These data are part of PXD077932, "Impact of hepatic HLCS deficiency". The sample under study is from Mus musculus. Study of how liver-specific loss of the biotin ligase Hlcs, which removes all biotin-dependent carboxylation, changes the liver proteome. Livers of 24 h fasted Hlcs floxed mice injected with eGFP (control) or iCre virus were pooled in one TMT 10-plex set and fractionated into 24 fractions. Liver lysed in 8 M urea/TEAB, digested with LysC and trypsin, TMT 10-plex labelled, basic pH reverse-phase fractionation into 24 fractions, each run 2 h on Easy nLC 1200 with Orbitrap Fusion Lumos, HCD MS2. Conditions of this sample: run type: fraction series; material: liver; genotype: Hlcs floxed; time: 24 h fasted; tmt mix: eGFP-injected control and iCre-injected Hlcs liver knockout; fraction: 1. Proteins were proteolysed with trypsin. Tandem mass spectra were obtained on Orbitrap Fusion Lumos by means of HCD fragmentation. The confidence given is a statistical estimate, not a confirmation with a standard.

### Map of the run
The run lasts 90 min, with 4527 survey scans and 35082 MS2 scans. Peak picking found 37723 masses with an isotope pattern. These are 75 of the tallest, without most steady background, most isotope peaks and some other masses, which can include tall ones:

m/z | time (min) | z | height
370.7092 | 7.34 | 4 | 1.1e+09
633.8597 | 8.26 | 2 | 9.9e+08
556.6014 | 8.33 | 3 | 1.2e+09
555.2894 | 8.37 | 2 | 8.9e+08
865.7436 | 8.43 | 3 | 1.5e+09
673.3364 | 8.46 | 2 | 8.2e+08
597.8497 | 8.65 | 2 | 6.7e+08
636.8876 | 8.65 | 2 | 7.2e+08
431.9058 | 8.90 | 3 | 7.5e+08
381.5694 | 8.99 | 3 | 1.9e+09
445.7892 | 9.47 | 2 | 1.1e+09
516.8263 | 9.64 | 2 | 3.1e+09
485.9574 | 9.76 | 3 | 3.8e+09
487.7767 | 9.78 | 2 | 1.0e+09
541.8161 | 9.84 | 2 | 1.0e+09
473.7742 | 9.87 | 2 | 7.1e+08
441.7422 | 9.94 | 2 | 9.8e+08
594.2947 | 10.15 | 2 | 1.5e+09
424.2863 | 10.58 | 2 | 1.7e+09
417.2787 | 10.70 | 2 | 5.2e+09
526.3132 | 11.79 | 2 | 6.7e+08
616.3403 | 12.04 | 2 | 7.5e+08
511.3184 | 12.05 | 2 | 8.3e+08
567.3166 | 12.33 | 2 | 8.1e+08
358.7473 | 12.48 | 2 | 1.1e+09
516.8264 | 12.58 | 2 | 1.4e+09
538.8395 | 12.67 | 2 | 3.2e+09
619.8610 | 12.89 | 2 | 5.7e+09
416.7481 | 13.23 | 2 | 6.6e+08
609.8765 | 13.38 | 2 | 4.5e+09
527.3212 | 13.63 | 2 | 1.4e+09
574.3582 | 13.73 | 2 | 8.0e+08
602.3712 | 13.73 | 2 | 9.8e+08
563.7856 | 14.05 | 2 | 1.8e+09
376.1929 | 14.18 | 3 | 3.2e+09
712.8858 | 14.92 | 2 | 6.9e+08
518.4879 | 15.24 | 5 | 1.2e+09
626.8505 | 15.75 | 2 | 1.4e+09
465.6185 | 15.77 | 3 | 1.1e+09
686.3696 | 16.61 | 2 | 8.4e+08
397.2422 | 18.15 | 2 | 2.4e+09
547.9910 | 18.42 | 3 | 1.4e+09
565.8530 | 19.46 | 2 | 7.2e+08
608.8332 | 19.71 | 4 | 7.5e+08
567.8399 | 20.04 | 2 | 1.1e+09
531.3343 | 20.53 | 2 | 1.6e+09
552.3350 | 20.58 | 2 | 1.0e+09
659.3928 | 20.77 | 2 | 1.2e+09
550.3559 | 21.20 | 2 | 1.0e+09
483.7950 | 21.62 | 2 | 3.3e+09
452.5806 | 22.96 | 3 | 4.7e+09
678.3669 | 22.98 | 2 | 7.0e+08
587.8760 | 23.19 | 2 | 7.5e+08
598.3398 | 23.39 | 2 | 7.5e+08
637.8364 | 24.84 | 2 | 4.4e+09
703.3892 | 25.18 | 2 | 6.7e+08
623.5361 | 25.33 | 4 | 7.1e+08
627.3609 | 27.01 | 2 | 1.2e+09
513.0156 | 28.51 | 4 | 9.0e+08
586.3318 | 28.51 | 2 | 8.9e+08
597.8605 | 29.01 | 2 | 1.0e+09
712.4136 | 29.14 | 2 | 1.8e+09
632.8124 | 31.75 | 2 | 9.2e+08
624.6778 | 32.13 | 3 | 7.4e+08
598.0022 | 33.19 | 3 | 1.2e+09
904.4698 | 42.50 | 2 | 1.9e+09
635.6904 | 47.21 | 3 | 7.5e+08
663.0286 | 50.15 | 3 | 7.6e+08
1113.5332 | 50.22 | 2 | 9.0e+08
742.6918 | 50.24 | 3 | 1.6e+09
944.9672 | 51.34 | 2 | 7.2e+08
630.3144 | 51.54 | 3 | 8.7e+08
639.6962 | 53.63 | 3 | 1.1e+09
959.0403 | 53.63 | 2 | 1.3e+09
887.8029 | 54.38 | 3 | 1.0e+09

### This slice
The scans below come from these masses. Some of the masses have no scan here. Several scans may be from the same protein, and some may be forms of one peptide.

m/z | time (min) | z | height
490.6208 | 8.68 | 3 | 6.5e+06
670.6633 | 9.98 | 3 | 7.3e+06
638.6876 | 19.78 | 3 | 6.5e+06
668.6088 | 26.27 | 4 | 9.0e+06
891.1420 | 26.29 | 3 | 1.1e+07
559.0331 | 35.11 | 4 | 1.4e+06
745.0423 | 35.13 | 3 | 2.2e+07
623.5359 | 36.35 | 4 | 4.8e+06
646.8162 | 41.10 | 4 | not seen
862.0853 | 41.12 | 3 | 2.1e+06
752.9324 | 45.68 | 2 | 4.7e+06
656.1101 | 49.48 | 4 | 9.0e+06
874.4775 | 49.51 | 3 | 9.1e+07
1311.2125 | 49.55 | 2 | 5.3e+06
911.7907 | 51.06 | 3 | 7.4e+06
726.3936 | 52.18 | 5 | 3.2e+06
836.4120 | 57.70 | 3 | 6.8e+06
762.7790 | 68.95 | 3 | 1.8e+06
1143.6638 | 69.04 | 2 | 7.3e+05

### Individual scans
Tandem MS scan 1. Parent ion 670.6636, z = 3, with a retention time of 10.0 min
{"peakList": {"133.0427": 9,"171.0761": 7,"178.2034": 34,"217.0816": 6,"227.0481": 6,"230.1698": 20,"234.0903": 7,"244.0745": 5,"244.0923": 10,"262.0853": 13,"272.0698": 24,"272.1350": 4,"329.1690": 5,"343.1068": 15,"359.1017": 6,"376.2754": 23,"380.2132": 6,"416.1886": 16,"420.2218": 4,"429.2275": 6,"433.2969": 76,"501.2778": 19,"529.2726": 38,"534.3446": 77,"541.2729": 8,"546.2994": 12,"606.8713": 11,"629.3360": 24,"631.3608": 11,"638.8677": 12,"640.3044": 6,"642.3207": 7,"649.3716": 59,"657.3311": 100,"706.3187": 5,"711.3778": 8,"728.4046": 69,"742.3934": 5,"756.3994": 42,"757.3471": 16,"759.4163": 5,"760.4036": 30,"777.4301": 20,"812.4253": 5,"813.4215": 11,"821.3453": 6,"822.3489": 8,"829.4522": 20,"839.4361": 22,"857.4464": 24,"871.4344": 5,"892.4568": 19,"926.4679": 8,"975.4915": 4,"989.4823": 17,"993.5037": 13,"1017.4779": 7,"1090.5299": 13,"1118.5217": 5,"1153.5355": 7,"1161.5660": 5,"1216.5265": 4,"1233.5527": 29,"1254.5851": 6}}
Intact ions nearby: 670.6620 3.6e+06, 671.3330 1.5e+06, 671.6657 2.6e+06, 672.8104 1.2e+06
Fragment assignments: y1 at 376.2754 | y2 at 433.2969 | y3 at 534.3446 | y4 at 649.3716 | y5 at 777.4301 | y6 at 892.4568 | y7 at 993.5037 | y8 at 1153.5355 | y9 at 1254.5851 | b2 at 272.1350 | b4 at 416.1886 | b5 at 529.2726 | b6 at 657.3311 | b6^2 at 329.1690 | b7 at 756.3994 | b8 at 857.4464 | b8^2 at 429.2275 | b9 at 1017.4779 | b10 at 1118.5217 | b11 at 1233.5527 | y4-H2O at 631.3608 | y5-H2O at 759.4163 | y5-NH3 at 760.4036 | y5-H2O^2 at 380.2132 | y7-H2O at 975.4915 | b6-NH3 at 640.3044 | b8-H2O at 839.4361 | b8-H2O^2 at 420.2218 | b11-NH3 at 1216.5265 | a5 at 501.2778 | a6 at 629.3360 | a7 at 728.4046 | a8 at 829.4522 | a9 at 989.4823 | a10 at 1090.5299 | int(TD) at 217.0816 | int(TC[Carbamidomethyl]-CO) at 234.0903 | int(TC[Carbamidomethyl]-H2O) at 244.0745 | int(DQ) at 244.0923 | int(TC[Carbamidomethyl]) at 262.0853 | imm C(cam) at 133.0427 | cleaved tag at 230.1698
Assignment: RDGSLQVTC[Carbamidomethyl]TDQDTGK[TMT6plex] [firm, 99%]

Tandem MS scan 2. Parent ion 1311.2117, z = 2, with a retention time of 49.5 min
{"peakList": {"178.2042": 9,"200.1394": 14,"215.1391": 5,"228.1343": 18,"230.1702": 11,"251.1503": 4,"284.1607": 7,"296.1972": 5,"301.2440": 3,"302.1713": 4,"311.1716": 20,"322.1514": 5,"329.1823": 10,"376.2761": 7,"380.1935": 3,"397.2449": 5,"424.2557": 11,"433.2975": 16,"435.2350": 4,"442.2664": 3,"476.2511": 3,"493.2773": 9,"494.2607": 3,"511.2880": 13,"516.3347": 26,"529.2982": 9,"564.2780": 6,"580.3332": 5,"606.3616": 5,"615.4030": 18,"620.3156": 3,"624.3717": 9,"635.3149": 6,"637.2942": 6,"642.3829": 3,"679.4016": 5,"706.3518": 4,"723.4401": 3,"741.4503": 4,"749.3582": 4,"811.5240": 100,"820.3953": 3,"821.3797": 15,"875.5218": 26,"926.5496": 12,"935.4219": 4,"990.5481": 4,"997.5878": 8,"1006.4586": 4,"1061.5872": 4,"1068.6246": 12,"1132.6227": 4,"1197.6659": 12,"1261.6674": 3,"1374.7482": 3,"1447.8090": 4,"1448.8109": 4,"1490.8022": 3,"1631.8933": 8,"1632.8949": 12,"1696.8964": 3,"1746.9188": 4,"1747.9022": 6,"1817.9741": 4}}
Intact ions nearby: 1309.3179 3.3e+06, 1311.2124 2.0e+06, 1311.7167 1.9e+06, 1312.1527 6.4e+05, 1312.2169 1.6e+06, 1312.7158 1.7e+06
Fragment assignments: y1 at 376.2761 | y2 at 433.2975 | y3 at 580.3332 | y4 at 679.4016 | y6 at 875.5218 | y7 at 990.5481 | y8 at 1061.5872 | y9 at 1132.6227 | y10 at 1261.6674 | y11 at 1374.7482 | b2 at 228.1343 | b3 at 329.1823 | b4 at 442.2664 | b5 at 529.2982 | b6 at 642.3829 | b7 at 741.4503 | b17 at 1746.9188 | y3-CH4SO at 516.3347 | y4-CH4SO at 615.4030 | y6-CH4SO at 811.5240 | y7-CH4SO at 926.5496 | y8-CH4SO at 997.5878 | y9-CH4SO at 1068.6246 | y10-CH4SO at 1197.6659 | y12-CH4SO at 1447.8090 | y14-CH4SO at 1631.8933 | b3-H2O at 311.1716 | b4-H2O at 424.2557 | b5-H2O at 511.2880 | b6-H2O at 624.3717 | b7-H2O at 723.4401 | a2 at 200.1394 | int(TLS-H2O) at 284.1607 | int(PVV) at 296.1972 | int(TLS) at 302.1713 | int(PSH) at 322.1514 | int(HLE) at 380.1935 | int(PSHL) at 435.2350 | int(PSHLE) at 564.2780 | int(PSHLEA) at 635.3149 | cleaved tag at 230.1702 | y12-CH4SO isotope at 1448.8109 | y14-CH4SO isotope at 1632.8949
Assignment: NITLSLVANPSHLEAADPVVM[Oxidation]GK[TMT6plex] [firm, 99%]

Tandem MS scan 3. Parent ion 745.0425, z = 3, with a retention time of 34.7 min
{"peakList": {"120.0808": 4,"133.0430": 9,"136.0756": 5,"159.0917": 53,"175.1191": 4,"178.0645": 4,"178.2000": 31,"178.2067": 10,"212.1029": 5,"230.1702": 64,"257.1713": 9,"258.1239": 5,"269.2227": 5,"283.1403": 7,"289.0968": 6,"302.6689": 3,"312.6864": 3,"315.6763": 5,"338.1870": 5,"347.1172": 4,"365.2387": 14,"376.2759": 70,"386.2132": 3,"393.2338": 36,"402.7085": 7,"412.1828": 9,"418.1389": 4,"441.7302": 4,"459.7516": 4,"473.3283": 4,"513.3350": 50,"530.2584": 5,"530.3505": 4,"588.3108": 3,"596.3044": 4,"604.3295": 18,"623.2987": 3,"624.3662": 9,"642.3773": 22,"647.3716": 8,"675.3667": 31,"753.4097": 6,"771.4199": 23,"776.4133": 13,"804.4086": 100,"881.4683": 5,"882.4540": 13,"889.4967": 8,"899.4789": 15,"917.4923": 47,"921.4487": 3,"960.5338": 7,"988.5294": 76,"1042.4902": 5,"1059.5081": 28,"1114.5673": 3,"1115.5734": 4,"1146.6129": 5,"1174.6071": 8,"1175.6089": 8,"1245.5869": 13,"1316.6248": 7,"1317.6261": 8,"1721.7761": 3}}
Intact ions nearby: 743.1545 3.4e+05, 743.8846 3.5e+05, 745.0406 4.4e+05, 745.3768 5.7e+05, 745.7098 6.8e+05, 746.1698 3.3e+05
Fragment assignments: y1 at 376.2759 | y2 at 513.3350 | y2^2 at 257.1713 | y3 at 642.3773 | y4 at 771.4199 | y4^2 at 386.2132 | y5 at 899.4789 | y6 at 1059.5081 | y6^2 at 530.2584 | y7 at 1245.5869 | y7^2 at 623.2987 | y8 at 1316.6248 | b1 at 393.2338 | b3 at 604.3295 | b4 at 675.3667 | b5 at 804.4086 | b6 at 917.4923 | b7 at 988.5294 | b8 at 1174.6071 | y3-H2O at 624.3662 | y3-H2O^2 at 312.6864 | y4-H2O at 753.4097 | y5-H2O at 881.4683 | y5-NH3 at 882.4540 | y5-NH3^2 at 441.7302 | y6-NH3 at 1042.4902 | a1 at 365.2387 | a4 at 647.3716 | a5 at 776.4133 | a6 at 889.4967 | a7 at 960.5338 | a8 at 1146.6129 | int(PN) at 212.1029 | int(AW) at 258.1239 | int(PNA) at 283.1403 | int(C[Carbamidomethyl]Q) at 289.0968 | int(WC[Carbamidomethyl]) at 347.1172 | int(PNAE) at 412.1828 | int(C[Carbamidomethyl]QE) at 418.1389 | int(PNAELA) at 596.3044 | imm C(cam) at 133.0430 | imm Y at 136.0756 | imm W at 159.0917 | cleaved tag at 230.1702 | b8 isotope at 1175.6089 | y8 isotope at 1317.6261
Assignment: [TMT6plex]-YPNAELAWC[Carbamidomethyl]QEEHK[TMT6plex] [firm, 99%]

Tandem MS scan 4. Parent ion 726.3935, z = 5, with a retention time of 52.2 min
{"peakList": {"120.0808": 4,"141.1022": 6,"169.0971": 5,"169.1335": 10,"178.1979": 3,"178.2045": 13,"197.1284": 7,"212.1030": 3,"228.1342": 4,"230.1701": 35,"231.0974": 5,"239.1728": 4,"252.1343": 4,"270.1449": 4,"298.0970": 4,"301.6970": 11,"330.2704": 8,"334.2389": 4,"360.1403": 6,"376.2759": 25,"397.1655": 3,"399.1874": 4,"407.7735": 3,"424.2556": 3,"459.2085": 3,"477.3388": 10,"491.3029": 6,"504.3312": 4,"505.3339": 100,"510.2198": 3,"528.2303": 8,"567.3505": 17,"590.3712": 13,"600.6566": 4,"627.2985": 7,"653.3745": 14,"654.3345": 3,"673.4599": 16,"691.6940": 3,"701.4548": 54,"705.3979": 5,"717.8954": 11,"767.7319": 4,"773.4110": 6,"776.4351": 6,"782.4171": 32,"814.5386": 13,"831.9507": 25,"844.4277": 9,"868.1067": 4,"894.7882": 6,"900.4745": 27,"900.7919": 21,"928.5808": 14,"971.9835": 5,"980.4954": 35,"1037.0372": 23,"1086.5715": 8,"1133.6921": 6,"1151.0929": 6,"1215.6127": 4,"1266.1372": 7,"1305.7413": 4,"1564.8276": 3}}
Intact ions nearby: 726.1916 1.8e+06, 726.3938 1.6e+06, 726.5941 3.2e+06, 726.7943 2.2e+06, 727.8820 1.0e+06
Fragment assignments: y1 at 376.2759 | y9 at 1305.7413 | y9^2 at 653.3745 | y10^2 at 717.8954 | y11^2 at 782.4171 | y12^2 at 831.9507 | b5 at 705.3979 | y11-H2O^2 at 773.4110
Assignment: [TMT6plex]-TSLSSPPWQ[Deamidated]EVVLPDPVEETRHHAEVVK[TMT6plex] selected as M+2 [tentative, 40%]; [TMT6plex]-TSLSSPPWQEVVLPDPVEETRHHAEVVK[TMT6plex] selected as M+3 [speculative, 15%]
A deamidated peptide is hard to tell from a heavier isotope of the unmodified one.

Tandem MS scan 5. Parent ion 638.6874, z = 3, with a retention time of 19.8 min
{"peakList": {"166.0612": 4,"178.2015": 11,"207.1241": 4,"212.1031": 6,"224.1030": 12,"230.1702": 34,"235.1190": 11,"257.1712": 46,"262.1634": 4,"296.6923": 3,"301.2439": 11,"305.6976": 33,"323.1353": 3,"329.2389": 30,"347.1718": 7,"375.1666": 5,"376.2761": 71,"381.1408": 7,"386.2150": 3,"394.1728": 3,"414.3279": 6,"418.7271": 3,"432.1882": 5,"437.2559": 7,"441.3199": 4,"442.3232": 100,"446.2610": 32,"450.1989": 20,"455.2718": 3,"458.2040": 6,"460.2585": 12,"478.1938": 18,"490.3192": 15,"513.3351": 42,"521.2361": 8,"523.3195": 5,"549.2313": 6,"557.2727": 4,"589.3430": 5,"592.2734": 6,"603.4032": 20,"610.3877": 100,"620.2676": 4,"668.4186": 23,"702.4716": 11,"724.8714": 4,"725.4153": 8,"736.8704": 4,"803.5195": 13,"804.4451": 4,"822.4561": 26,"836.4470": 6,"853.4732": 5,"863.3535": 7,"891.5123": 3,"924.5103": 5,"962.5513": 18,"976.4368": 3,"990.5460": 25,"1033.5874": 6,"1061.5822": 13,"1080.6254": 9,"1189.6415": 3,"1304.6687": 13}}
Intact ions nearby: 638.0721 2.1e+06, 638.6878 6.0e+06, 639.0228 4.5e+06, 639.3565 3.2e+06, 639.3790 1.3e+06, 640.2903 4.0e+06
Fragment assignments: y1 at 376.2761 | y2 at 513.3351 | y2^2 at 257.1712 | y3 at 610.3877 | y3^2 at 305.6976 | y4 at 725.4153 | y5 at 853.4732 | y6 at 924.5103 | y12^2 at 736.8704 | b1 at 329.2389 | b2 at 442.3232 | b4 at 668.4186 | b6 at 822.4561 | b8 at 990.5460 | b9 at 1061.5822 | b10 at 1189.6415 | b11 at 1304.6687 | y5-NH3 at 836.4470 | y5-NH3^2 at 418.7271 | b6-H2O at 804.4451 | a1 at 301.2439 | a2 at 414.3279 | a8 at 962.5513 | a9 at 1033.5874 | int(PH-CO) at 207.1241 | int(PH) at 235.1190 | int(N[Ammonia-loss]GPA) at 323.1353 | int(PEN[Ammonia-loss]G) at 381.1408 | int(PEN[Ammonia-loss]GP) at 478.1938 | int(PEN[Ammonia-loss]GPA) at 549.2313 | cleaved tag at 230.1702
Assignment: [TMT6plex]-VIPEN[Ammonia-loss]GPAAQDPHK[TMT6plex] [fair, 75%]

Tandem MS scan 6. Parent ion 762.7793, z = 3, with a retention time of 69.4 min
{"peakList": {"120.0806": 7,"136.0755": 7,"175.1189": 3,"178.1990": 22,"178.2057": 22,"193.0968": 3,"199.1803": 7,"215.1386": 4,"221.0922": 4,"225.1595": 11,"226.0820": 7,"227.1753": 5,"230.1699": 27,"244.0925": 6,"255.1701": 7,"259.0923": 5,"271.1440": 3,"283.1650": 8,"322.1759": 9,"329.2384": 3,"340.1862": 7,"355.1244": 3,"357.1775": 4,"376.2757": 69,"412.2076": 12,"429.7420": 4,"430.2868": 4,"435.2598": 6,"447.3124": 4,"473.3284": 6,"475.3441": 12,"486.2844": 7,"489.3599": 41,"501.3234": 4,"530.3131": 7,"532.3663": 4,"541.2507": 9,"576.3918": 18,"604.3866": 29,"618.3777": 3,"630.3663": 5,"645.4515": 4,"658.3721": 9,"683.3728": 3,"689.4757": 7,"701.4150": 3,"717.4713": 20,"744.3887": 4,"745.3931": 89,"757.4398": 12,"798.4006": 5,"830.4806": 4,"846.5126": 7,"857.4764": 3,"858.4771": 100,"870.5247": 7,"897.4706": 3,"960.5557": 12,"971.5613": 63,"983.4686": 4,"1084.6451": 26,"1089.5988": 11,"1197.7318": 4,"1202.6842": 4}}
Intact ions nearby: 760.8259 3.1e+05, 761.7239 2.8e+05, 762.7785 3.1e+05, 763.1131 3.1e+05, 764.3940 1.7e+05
Fragment assignments: y1 at 376.2757 | y2 at 489.3599 | y3 at 604.3866 | y4 at 717.4713 | y5 at 846.5126 | y6 at 960.5557 | y7 at 1089.5988 | y8 at 1202.6842 | b1 at 329.2384 | b2 at 430.2868 | b3 at 501.3234 | b4 at 630.3663 | b5 at 745.3931 | b6 at 858.4771 | b7 at 971.5613 | b8 at 1084.6451 | b9 at 1197.7318 | a3 at 473.3284 | a6 at 830.4806 | int(LI-CO) at 199.1803 | int(EN-H2O) at 226.0820 | int(LI) at 227.1753 | int(EN) at 244.0925 | int(IEN) at 357.1775 | cleaved tag at 230.1699
Assignment: [TMT6plex]-VTAEDLILIENELDIK[TMT6plex] [firm, 99%]

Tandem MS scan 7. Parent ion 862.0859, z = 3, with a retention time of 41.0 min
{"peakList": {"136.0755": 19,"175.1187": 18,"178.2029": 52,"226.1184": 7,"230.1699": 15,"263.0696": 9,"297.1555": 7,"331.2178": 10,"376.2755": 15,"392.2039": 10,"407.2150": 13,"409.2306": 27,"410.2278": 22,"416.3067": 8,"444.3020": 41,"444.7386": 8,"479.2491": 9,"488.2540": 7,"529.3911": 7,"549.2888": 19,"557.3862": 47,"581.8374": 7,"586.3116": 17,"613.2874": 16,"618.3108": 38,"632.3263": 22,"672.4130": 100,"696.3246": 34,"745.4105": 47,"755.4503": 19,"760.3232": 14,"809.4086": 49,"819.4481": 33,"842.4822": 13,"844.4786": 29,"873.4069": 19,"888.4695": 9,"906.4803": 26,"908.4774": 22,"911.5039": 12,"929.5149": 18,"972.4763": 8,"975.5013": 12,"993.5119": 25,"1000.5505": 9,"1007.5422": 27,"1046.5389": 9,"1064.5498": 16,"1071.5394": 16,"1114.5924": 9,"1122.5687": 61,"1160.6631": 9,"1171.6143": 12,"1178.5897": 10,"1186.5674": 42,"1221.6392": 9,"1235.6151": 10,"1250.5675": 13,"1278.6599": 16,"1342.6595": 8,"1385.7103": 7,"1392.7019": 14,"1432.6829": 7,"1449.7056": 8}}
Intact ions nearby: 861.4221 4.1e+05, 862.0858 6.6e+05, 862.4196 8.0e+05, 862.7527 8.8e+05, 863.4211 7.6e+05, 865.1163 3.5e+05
Fragment assignments: y1 at 175.1187 | y3 at 409.2306 | y6 at 760.3232 | y7 at 873.4069 | y8 at 972.4763 | y10 at 1250.5675 | b1 at 331.2178 | b2 at 444.3020 | b3 at 557.3862 | b4 at 672.4130 | b5 at 819.4481 | b6 at 906.4803 | b7 at 993.5119 | b8 at 1064.5498 | b9 at 1178.5897 | b10 at 1235.6151 | b12 at 1449.7056 | y3-NH3 at 392.2039 | b5-CH4SO at 755.4503 | b6-CH4SO at 842.4822 | b6-H2O at 888.4695 | b7-CH4SO at 929.5149 | b7-H2O at 975.5013 | b8-CH4SO at 1000.5505 | b8-H2O at 1046.5389 | b9-CH4SO at 1114.5924 | b10-CH4SO at 1171.6143 | b12-CH4SO at 1385.7103 | b12-NH3 at 1432.6829 | a2 at 416.3067 | a3 at 529.3911 | imm Y at 136.0755 | cleaved tag at 230.1699
Assignment: [TMT6plex]-TIIDM[Oxidation]SSANGVDYVIMGM[Dioxidation]PHR [tentative, 55%]; [TMT6plex]-TIIDM[Oxidation]SSANGVDYVIM[Dioxidation]GMPHR [speculative, 35%]
Localization is not certain.

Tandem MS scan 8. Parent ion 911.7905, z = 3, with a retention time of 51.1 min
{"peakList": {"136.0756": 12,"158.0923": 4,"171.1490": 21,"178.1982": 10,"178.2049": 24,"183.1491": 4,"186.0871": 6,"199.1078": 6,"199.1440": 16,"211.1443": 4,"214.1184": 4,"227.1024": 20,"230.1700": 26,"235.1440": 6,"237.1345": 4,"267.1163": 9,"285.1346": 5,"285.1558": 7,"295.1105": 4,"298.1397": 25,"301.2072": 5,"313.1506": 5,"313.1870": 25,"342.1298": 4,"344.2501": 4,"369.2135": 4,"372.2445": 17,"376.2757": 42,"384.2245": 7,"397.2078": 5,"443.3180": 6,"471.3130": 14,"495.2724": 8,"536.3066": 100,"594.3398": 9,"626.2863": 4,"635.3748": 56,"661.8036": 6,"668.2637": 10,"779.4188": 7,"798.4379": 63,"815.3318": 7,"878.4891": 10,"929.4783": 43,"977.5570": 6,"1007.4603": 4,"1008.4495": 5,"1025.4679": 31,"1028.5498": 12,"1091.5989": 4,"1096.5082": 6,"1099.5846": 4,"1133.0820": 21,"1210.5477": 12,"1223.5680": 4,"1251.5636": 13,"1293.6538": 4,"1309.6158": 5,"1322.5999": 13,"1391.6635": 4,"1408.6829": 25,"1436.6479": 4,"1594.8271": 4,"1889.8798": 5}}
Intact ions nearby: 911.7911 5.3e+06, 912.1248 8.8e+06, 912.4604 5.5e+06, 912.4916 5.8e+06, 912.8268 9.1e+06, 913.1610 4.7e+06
Fragment assignments: y1 at 376.2757 | y2 at 536.3066 | y3 at 635.3748 | y4 at 798.4379 | y5 at 929.4783 | y6 at 1028.5498 | y7 at 1099.5846 | b2 at 199.1440 | b3 at 313.1870 | b4 at 384.2245 | b8 at 878.4891 | b9 at 977.5570 | b10 at 1091.5989 | b12 at 1293.6538 | b13 at 1408.6829 | b13-NH3 at 1391.6635 | a2 at 171.1490 | int(NA-CO) at 158.0923 | int(PI-CO) at 183.1491 | int(NA) at 186.0871 | int(PE-CO) at 199.1078 | int(PI) at 211.1443 | int(VN) at 214.1184 | int(PE) at 227.1024 | int(HV) at 237.1345 | int(MY-CO) at 267.1163 | int(FH) at 285.1346 | int(VNA) at 285.1558 | int(MY) at 295.1105 | int(PEA) at 298.1397 | int(DPE) at 342.1298 | int(PEAV) at 397.2078 | int(PIFH) at 495.2724 | int(PIFHV) at 594.3398 | imm Y at 136.0756 | cleaved tag at 230.1700
Assignment: VVNAPIFHVNSDDPEAVMYVC[Carbamidomethyl]K[TMT6plex] [firm, 99%]

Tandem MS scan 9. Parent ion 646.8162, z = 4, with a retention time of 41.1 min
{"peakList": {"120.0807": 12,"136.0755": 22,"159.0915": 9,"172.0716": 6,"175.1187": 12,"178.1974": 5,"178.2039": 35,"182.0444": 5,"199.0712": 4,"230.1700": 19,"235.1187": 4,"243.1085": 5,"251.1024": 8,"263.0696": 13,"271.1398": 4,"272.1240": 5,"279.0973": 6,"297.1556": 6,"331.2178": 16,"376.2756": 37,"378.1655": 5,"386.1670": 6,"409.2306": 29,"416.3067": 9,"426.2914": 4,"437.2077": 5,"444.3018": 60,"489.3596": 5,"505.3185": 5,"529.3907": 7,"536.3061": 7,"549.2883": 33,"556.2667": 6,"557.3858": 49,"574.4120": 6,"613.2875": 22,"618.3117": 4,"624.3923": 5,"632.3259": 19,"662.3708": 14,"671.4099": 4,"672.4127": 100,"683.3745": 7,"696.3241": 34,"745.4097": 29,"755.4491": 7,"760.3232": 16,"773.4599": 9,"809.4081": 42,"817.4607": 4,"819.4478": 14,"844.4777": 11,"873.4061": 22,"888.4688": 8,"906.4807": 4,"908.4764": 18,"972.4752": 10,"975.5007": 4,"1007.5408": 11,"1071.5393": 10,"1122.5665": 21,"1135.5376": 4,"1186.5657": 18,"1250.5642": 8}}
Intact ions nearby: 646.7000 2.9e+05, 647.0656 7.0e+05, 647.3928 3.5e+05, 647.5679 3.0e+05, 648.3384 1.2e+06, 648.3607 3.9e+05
Fragment assignments: y1 at 175.1187 | y3 at 409.2306 | y6 at 760.3232 | y7 at 873.4061 | y7^2 at 437.2077 | y8 at 972.4752 | y9 at 1135.5376 | y10 at 1250.5642 | b1 at 331.2178 | b2 at 444.3018 | b3 at 557.3858 | b4 at 672.4127 | b5 at 819.4478 | b6 at 906.4807 | b2-H2O at 426.2914 | b5-CH4SO at 755.4491 | b6-H2O at 888.4688 | b7-H2O at 975.5007 | a2 at 416.3067 | a3 at 529.3907 | int(NG) at 172.0716 | int(PH) at 235.1187 | int(ANG) at 243.1085 | int(DY-CO) at 251.1024 | int(DM[Oxidation]) at 263.0696 | int(NGV) at 271.1398 | int(GVD) at 272.1240 | int(DY) at 279.0973 | int(VDY) at 378.1655 | int(NGVD) at 386.1670 | imm Y at 136.0755 | cleaved tag at 230.1700
Assignment: [TMT6plex]-TIIDM[Oxidation]SSANGVDYVIMGM[Dioxidation]PHR [tentative, 55%]; [TMT6plex]-TIIDM[Oxidation]SSANGVDYVIM[Dioxidation]GMPHR [speculative, 35%]
Localization is not certain.

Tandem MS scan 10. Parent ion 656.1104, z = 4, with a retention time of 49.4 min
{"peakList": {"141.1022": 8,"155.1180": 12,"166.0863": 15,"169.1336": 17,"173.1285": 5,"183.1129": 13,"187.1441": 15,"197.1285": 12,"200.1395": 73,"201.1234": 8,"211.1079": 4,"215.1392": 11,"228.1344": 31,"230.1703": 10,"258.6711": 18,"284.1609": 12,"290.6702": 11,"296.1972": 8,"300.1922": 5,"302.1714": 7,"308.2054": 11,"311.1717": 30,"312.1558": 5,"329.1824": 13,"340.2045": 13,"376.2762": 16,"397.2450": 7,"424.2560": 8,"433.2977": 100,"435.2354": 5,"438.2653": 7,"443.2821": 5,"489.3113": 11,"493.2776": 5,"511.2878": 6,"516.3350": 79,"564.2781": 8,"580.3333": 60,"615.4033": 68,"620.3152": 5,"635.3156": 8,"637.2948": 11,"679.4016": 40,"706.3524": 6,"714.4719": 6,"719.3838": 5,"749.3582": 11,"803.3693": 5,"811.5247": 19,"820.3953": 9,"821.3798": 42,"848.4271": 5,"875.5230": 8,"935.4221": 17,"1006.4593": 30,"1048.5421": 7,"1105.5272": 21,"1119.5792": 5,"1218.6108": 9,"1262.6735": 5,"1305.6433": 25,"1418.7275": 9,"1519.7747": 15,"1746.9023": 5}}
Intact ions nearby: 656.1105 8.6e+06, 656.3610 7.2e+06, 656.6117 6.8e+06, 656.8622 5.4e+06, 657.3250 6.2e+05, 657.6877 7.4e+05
Same neutral mass as scan 2, at another charge and at about the same time. Recurring here: scan 2's b2, b3, b17, y1, y2, y3, y4 and y6.
Fragment assignments: y1 at 376.2762 | y2 at 433.2977 | y3 at 580.3333 | y3^2 at 290.6702 | y4 at 679.4016 | y4^2 at 340.2045 | y6 at 875.5230 | y6^2 at 438.2653 | b2 at 228.1344 | b3 at 329.1824 | b17 at 1746.9023 | y3-CH4SO at 516.3350 | y3-CH4SO^2 at 258.6711 | y4-CH4SO at 615.4033 | y4-CH4SO^2 at 308.2054 | y5-CH4SO at 714.4719 | y6-CH4SO at 811.5247 | b2-NH3 at 211.1079 | b3-H2O at 311.1717 | b3-NH3 at 312.1558 | b4-H2O at 424.2560 | b5-H2O at 511.2878 | a2 at 200.1395 | int(TLS-H2O) at 284.1609 | int(PVV) at 296.1972 | int(SLV) at 300.1922 | int(TLS) at 302.1714 | int(PSHL) at 435.2354 | int(PSHLE) at 564.2781 | int(PSHLEA) at 635.3156 | cleaved tag at 230.1703
Assignment: NITLSLVANPSHLEAADPVVM[Oxidation]GK[TMT6plex] [good, 90%]

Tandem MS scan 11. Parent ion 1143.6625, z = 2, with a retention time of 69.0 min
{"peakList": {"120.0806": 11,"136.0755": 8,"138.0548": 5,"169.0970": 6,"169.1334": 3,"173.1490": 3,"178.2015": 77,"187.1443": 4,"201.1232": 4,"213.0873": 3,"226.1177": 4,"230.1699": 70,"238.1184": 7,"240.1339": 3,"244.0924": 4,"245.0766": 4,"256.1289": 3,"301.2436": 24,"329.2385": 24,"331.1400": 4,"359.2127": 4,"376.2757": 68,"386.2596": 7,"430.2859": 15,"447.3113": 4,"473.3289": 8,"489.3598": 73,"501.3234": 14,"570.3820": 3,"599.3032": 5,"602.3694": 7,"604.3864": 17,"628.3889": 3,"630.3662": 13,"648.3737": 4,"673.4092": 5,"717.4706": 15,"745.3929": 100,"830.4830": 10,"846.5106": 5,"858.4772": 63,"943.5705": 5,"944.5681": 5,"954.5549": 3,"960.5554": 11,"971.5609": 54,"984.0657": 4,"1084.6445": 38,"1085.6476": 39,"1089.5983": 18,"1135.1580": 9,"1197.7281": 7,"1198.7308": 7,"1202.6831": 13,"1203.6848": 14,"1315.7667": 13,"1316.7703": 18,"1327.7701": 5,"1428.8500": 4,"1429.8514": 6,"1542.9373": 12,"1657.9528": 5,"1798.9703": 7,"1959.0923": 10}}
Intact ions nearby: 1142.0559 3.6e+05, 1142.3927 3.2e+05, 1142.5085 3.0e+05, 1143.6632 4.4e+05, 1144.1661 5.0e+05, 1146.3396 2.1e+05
The same neutral mass as scan 6, at another charge and at about the same time. The peaks in common include scan 6's y1, y2, y3, y4, y5, y6, y7 and y8.
Fragment assignments: y1 at 376.2757 | y2 at 489.3598 | y3 at 604.3864 | y4 at 717.4706 | y5 at 846.5106 | y6 at 960.5554 | y7 at 1089.5983 | y8 at 1202.6831 | y9 at 1315.7667 | y10 at 1428.8500 | b1 at 329.2385 | b2 at 430.2859 | b3 at 501.3234 | b4 at 630.3662 | b5 at 745.3929 | b6 at 858.4772 | b7 at 971.5609 | b8 at 1084.6445 | b9 at 1197.7281 | a1 at 301.2436 | a3 at 473.3289 | a4 at 602.3694 | a6 at 830.4830 | a7 at 943.5705 | prec-NH3^2 at 1135.1580 | int(EN) at 244.0924 | int(ED) at 245.0766 | cleaved tag at 230.1699 | a7 isotope at 944.5681 | b8 isotope at 1085.6476 | b9 isotope at 1198.7308 | y8 isotope at 1203.6848 | y9 isotope at 1316.7703 | y10 isotope at 1429.8514
Assignment: [TMT6plex]-VTAEDLILIENELDIK[TMT6plex] [firm, 99%]

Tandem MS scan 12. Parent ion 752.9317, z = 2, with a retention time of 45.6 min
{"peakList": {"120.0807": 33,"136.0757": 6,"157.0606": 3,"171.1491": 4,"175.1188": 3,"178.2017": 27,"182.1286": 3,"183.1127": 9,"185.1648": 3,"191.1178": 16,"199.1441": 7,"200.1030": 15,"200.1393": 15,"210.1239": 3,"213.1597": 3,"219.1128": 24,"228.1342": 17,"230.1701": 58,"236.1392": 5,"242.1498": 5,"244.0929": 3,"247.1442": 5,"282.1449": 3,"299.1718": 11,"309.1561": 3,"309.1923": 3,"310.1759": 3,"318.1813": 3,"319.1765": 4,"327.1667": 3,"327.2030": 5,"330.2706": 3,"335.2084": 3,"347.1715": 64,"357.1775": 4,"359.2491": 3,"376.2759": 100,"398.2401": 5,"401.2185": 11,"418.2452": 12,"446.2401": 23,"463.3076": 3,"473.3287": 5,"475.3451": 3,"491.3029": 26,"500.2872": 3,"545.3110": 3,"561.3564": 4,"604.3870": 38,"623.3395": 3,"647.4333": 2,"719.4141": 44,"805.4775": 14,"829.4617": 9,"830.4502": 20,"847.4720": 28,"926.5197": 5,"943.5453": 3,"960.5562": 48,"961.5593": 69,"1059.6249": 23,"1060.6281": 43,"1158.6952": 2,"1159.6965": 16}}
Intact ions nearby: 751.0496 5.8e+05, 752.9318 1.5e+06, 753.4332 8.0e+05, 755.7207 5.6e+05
Fragment assignments: y1 at 376.2759 | y2 at 491.3029 | y3 at 604.3870 | y4 at 719.4141 | y5 at 847.4720 | y6 at 960.5562 | y7 at 1059.6249 | y8 at 1158.6952 | b2 at 219.1128 | b3 at 347.1715 | b4 at 446.2401 | b5 at 545.3110 | y1-NH3 at 359.2491 | y5-H2O at 829.4617 | y5-NH3 at 830.4502 | a2 at 191.1178 | a3 at 319.1765 | a4 at 418.2452 | int(VV-CO) at 171.1491 | int(VL-CO) at 185.1648 | int(VV) at 199.1441 | int(AQ) at 200.1030 | int(QV-CO) at 200.1393 | int(VL) at 213.1597 | int(QV) at 228.1342 | int(LQ) at 242.1498 | int(QD) at 244.0929 | int(AQV) at 299.1718 | int(QVV) at 327.2030 | int(LQD) at 357.1775 | int(AQVV) at 398.2401 | imm F at 120.0807 | cleaved tag at 230.1701
Assignment: FAQVVLQDLDK[TMT6plex] [firm, 99%]

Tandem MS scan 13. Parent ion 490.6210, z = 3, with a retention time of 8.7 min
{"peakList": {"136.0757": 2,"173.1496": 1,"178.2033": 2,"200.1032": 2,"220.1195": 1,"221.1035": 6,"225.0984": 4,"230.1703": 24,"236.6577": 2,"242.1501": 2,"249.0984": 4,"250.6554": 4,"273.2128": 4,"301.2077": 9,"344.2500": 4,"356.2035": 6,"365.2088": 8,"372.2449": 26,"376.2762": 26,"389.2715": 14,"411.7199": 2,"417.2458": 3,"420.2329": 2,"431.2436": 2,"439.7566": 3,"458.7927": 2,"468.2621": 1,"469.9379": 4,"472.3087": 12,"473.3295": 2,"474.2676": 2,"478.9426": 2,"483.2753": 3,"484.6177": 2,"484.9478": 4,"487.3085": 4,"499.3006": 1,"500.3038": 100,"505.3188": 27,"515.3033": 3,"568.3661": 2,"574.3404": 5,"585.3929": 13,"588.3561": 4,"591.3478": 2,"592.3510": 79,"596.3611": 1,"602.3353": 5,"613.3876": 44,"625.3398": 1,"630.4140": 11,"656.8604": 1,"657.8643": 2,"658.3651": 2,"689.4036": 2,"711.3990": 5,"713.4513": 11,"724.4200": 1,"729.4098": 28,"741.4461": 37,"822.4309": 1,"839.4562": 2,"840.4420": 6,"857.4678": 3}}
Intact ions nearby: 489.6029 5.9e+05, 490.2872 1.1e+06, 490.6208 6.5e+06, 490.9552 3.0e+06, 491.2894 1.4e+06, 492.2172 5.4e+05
Fragment assignments: y1 at 376.2762 | y2 at 505.3188 | y3 at 592.3510 | y4 at 729.4098 | y4^2 at 365.2088 | y5 at 857.4678 | b1 at 301.2077 | b2 at 372.2449 | b3 at 500.3038 | b4 at 613.3876 | b5 at 741.4461 | b6^2 at 439.7566 | b7^2 at 483.2753 | y2-H2O at 487.3085 | y3-H2O at 574.3404 | y4-H2O at 711.3990 | y4-H2O^2 at 356.2035 | y5-H2O at 839.4562 | y5-NH3 at 840.4420 | y5-H2O^2 at 420.2329 | b4-NH3 at 596.3611 | b5-NH3 at 724.4200 | b6-NH3^2 at 431.2436 | b7-H2O^2 at 474.2676 | a1 at 273.2128 | a2 at 344.2500 | a3 at 472.3087 | a4 at 585.3929 | a5 at 713.4513 | prec-H2O^3 at 484.6177 | prec-NH3^3 at 484.9478 | int(AQ) at 200.1032 | int(HS) at 225.0984 | int(QL) at 242.1501 | cleaved tag at 230.1703
Assignment: [TMT6plex]-AAQLQHSEK[TMT6plex] [firm, 99%]

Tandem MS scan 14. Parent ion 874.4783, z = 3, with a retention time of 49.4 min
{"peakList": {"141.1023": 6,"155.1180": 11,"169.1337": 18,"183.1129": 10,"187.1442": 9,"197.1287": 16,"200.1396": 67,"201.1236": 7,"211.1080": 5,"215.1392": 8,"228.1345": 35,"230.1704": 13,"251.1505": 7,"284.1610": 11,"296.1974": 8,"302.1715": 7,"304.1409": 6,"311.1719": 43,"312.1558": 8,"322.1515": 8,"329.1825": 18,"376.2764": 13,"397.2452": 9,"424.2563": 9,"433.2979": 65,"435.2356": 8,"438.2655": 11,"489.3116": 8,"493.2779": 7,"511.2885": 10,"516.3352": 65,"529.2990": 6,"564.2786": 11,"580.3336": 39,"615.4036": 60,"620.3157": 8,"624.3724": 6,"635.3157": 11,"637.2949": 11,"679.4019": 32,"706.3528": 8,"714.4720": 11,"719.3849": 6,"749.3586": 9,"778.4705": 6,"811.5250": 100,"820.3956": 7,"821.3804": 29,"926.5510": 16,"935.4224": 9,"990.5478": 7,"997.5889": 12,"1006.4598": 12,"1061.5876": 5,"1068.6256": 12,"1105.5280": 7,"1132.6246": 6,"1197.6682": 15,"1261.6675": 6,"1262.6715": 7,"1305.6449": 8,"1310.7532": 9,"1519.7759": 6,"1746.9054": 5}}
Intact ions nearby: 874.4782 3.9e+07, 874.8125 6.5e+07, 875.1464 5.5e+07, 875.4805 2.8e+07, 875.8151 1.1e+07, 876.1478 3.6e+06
Same neutral mass as scan 10, at another charge and at about the same time. The peaks in common include scan 10's b2, b3, b17, y1, y2, y3, y4 and y6^2.
Fragment assignments: y1 at 376.2764 | y2 at 433.2979 | y3 at 580.3336 | y4 at 679.4019 | y5 at 778.4705 | y6^2 at 438.2655 | y7 at 990.5478 | y8 at 1061.5876 | y9 at 1132.6246 | y10 at 1261.6675 | b2 at 228.1345 | b3 at 329.1825 | b5 at 529.2990 | b17 at 1746.9054 | y3-CH4SO at 516.3352 | y4-CH4SO at 615.4036 | y5-CH4SO at 714.4720 | y6-CH4SO at 811.5250 | y7-CH4SO at 926.5510 | y8-CH4SO at 997.5889 | y9-CH4SO at 1068.6256 | y10-CH4SO at 1197.6682 | y11-CH4SO at 1310.7532 | b2-NH3 at 211.1080 | b3-H2O at 311.1719 | b3-NH3 at 312.1558 | b4-H2O at 424.2563 | b5-H2O at 511.2885 | b6-H2O at 624.3724 | a2 at 200.1396 | int(PV-CO) at 169.1337 | int(LS-H2O) at 183.1129 | int(IT-CO) at 187.1442 | int(PV) at 197.1287 | int(LS) at 201.1236 | int(IT) at 215.1392 | int(HL) at 251.1505 | int(TLS-H2O) at 284.1610 | int(PVV) at 296.1974 | int(TLS) at 302.1715 | int(PSH-H2O) at 304.1409 | int(PSH) at 322.1515 | int(PSHL) at 435.2356 | int(PSHLE) at 564.2786 | int(PSHLEA) at 635.3157 | cleaved tag at 230.1704 | y10 isotope at 1262.6715
Assignment: NITLSLVANPSHLEAADPVVM[Oxidation]GK[TMT6plex] [firm, 99%]

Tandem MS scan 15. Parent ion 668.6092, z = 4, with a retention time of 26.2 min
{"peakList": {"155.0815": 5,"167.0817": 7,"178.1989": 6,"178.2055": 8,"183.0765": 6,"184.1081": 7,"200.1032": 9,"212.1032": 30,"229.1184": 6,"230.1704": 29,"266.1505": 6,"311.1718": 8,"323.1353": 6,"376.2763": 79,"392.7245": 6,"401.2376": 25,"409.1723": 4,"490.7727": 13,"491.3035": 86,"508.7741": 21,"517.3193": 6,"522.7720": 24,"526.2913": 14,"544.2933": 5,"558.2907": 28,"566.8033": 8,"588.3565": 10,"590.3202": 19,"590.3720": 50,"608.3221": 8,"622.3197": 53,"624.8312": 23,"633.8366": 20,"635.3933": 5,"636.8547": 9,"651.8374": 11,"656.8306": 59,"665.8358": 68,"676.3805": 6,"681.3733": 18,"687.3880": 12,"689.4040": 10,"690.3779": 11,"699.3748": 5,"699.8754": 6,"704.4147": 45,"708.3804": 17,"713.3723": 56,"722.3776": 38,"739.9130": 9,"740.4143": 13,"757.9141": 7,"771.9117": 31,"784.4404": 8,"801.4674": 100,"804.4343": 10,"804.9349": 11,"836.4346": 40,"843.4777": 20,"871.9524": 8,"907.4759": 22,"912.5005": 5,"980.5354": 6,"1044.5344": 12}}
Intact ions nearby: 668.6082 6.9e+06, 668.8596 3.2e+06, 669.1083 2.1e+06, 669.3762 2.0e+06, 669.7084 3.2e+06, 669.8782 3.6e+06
Fragment assignments: y1 at 376.2763 | y2 at 491.3035 | y3 at 590.3720 | y4 at 704.4147 | y5 at 801.4674 | y5^2 at 401.2376 | b3 at 517.3193 | b4 at 588.3565 | b5 at 689.4040 | b6 at 836.4346 | b7 at 907.4759 | b8 at 1044.5344 | b8^2 at 522.7720 | b9^2 at 558.2907 | b10^2 at 622.3197 | b11^2 at 665.8358 | b12^2 at 722.3776 | b13^2 at 771.9117 | b15^2 at 871.9524 | y4-NH3 at 687.3880 | y5-NH3 at 784.4404 | y5-NH3^2 at 392.7245 | y6-NH3 at 912.5005 | b7-CH4SO at 843.4777 | b8-CH4SO at 980.5354 | b11-H2O^2 at 656.8306 | b12-H2O^2 at 713.3723 | int(PN-CO) at 184.1081 | int(AQ) at 200.1032 | int(PN) at 212.1032 | int(VE) at 229.1184 | int(PNV) at 311.1718 | cleaved tag at 230.1704
Assignment: [TMT6plex]-SSLATM[Oxidation]AHAQSLVEAQPNVDK[TMT6plex] [firm, 99%]

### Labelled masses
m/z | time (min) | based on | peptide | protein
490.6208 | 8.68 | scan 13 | [TMT6plex]-AAQLQHSEK[TMT6plex] | Ccdc6
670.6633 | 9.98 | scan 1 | RDGSLQVTC[Carbamidomethyl]TDQDTGK[TMT6plex] | Hspa14
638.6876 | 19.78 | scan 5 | [TMT6plex]-VIPEN[Ammonia-loss]GPAAQDPHK[TMT6plex] (uncertain) | Ogdh, if the peptide is right
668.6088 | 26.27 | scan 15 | [TMT6plex]-SSLATM[Oxidation]AHAQSLVEAQPNVDK[TMT6plex] | Ogdh
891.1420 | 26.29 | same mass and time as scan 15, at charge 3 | [TMT6plex]-SSLATM[Oxidation]AHAQSLVEAQPNVDK[TMT6plex] | Ogdh
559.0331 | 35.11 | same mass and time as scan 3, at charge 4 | [TMT6plex]-YPNAELAWC[Carbamidomethyl]QEEHK[TMT6plex] | Ogdh
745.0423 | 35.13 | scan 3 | [TMT6plex]-YPNAELAWC[Carbamidomethyl]QEEHK[TMT6plex] | Ogdh
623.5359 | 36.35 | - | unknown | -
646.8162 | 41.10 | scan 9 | [TMT6plex]-TIIDM[Oxidation]SSANGVDYVIMGM[Dioxidation]PHR (site uncertain) | Ogdh
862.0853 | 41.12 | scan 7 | [TMT6plex]-TIIDM[Oxidation]SSANGVDYVIMGM[Dioxidation]PHR (site uncertain) | Ogdh
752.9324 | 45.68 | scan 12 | FAQVVLQDLDK[TMT6plex] | Hspa14
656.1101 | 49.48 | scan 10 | NITLSLVANPSHLEAADPVVM[Oxidation]GK[TMT6plex] | Ogdh
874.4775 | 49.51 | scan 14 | NITLSLVANPSHLEAADPVVM[Oxidation]GK[TMT6plex] | Ogdh
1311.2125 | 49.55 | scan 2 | NITLSLVANPSHLEAADPVVM[Oxidation]GK[TMT6plex] | Ogdh
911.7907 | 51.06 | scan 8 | VVNAPIFHVNSDDPEAVMYVC[Carbamidomethyl]K[TMT6plex] | Ogdh
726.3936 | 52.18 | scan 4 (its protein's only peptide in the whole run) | [TMT6plex]-TSLSSPPWQ[Deamidated]EVVLPDPVEETRHHAEVVK[TMT6plex] selected as M+2 (only a guess) | Mrpl21, if the peptide is right (rests on one peptide)
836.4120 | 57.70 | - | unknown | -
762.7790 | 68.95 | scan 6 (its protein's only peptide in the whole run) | [TMT6plex]-VTAEDLILIENELDIK[TMT6plex] | Mrpl21 (rests on one peptide)
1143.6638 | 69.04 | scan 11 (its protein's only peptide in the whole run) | [TMT6plex]-VTAEDLILIENELDIK[TMT6plex] | Mrpl21 (rests on one peptide)

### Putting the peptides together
- Scans 1 and 12: 2 peptides of Heat shock 70 kDa protein 14 (Hspa14, Q99M31). These scans cover residues 458-468 and 484-499 of its 509 residues.
- Scans 2, 3, 7, 8, 9, 10, 14 and 15: 5 peptides of 2-oxoglutarate dehydrogenase complex component E1 (Ogdh, Q60597). These scans cover residues 102-122, 292-312, 365-387, 467-488 and 948-961 of its 1023 residues. Scan 5 may belong here too.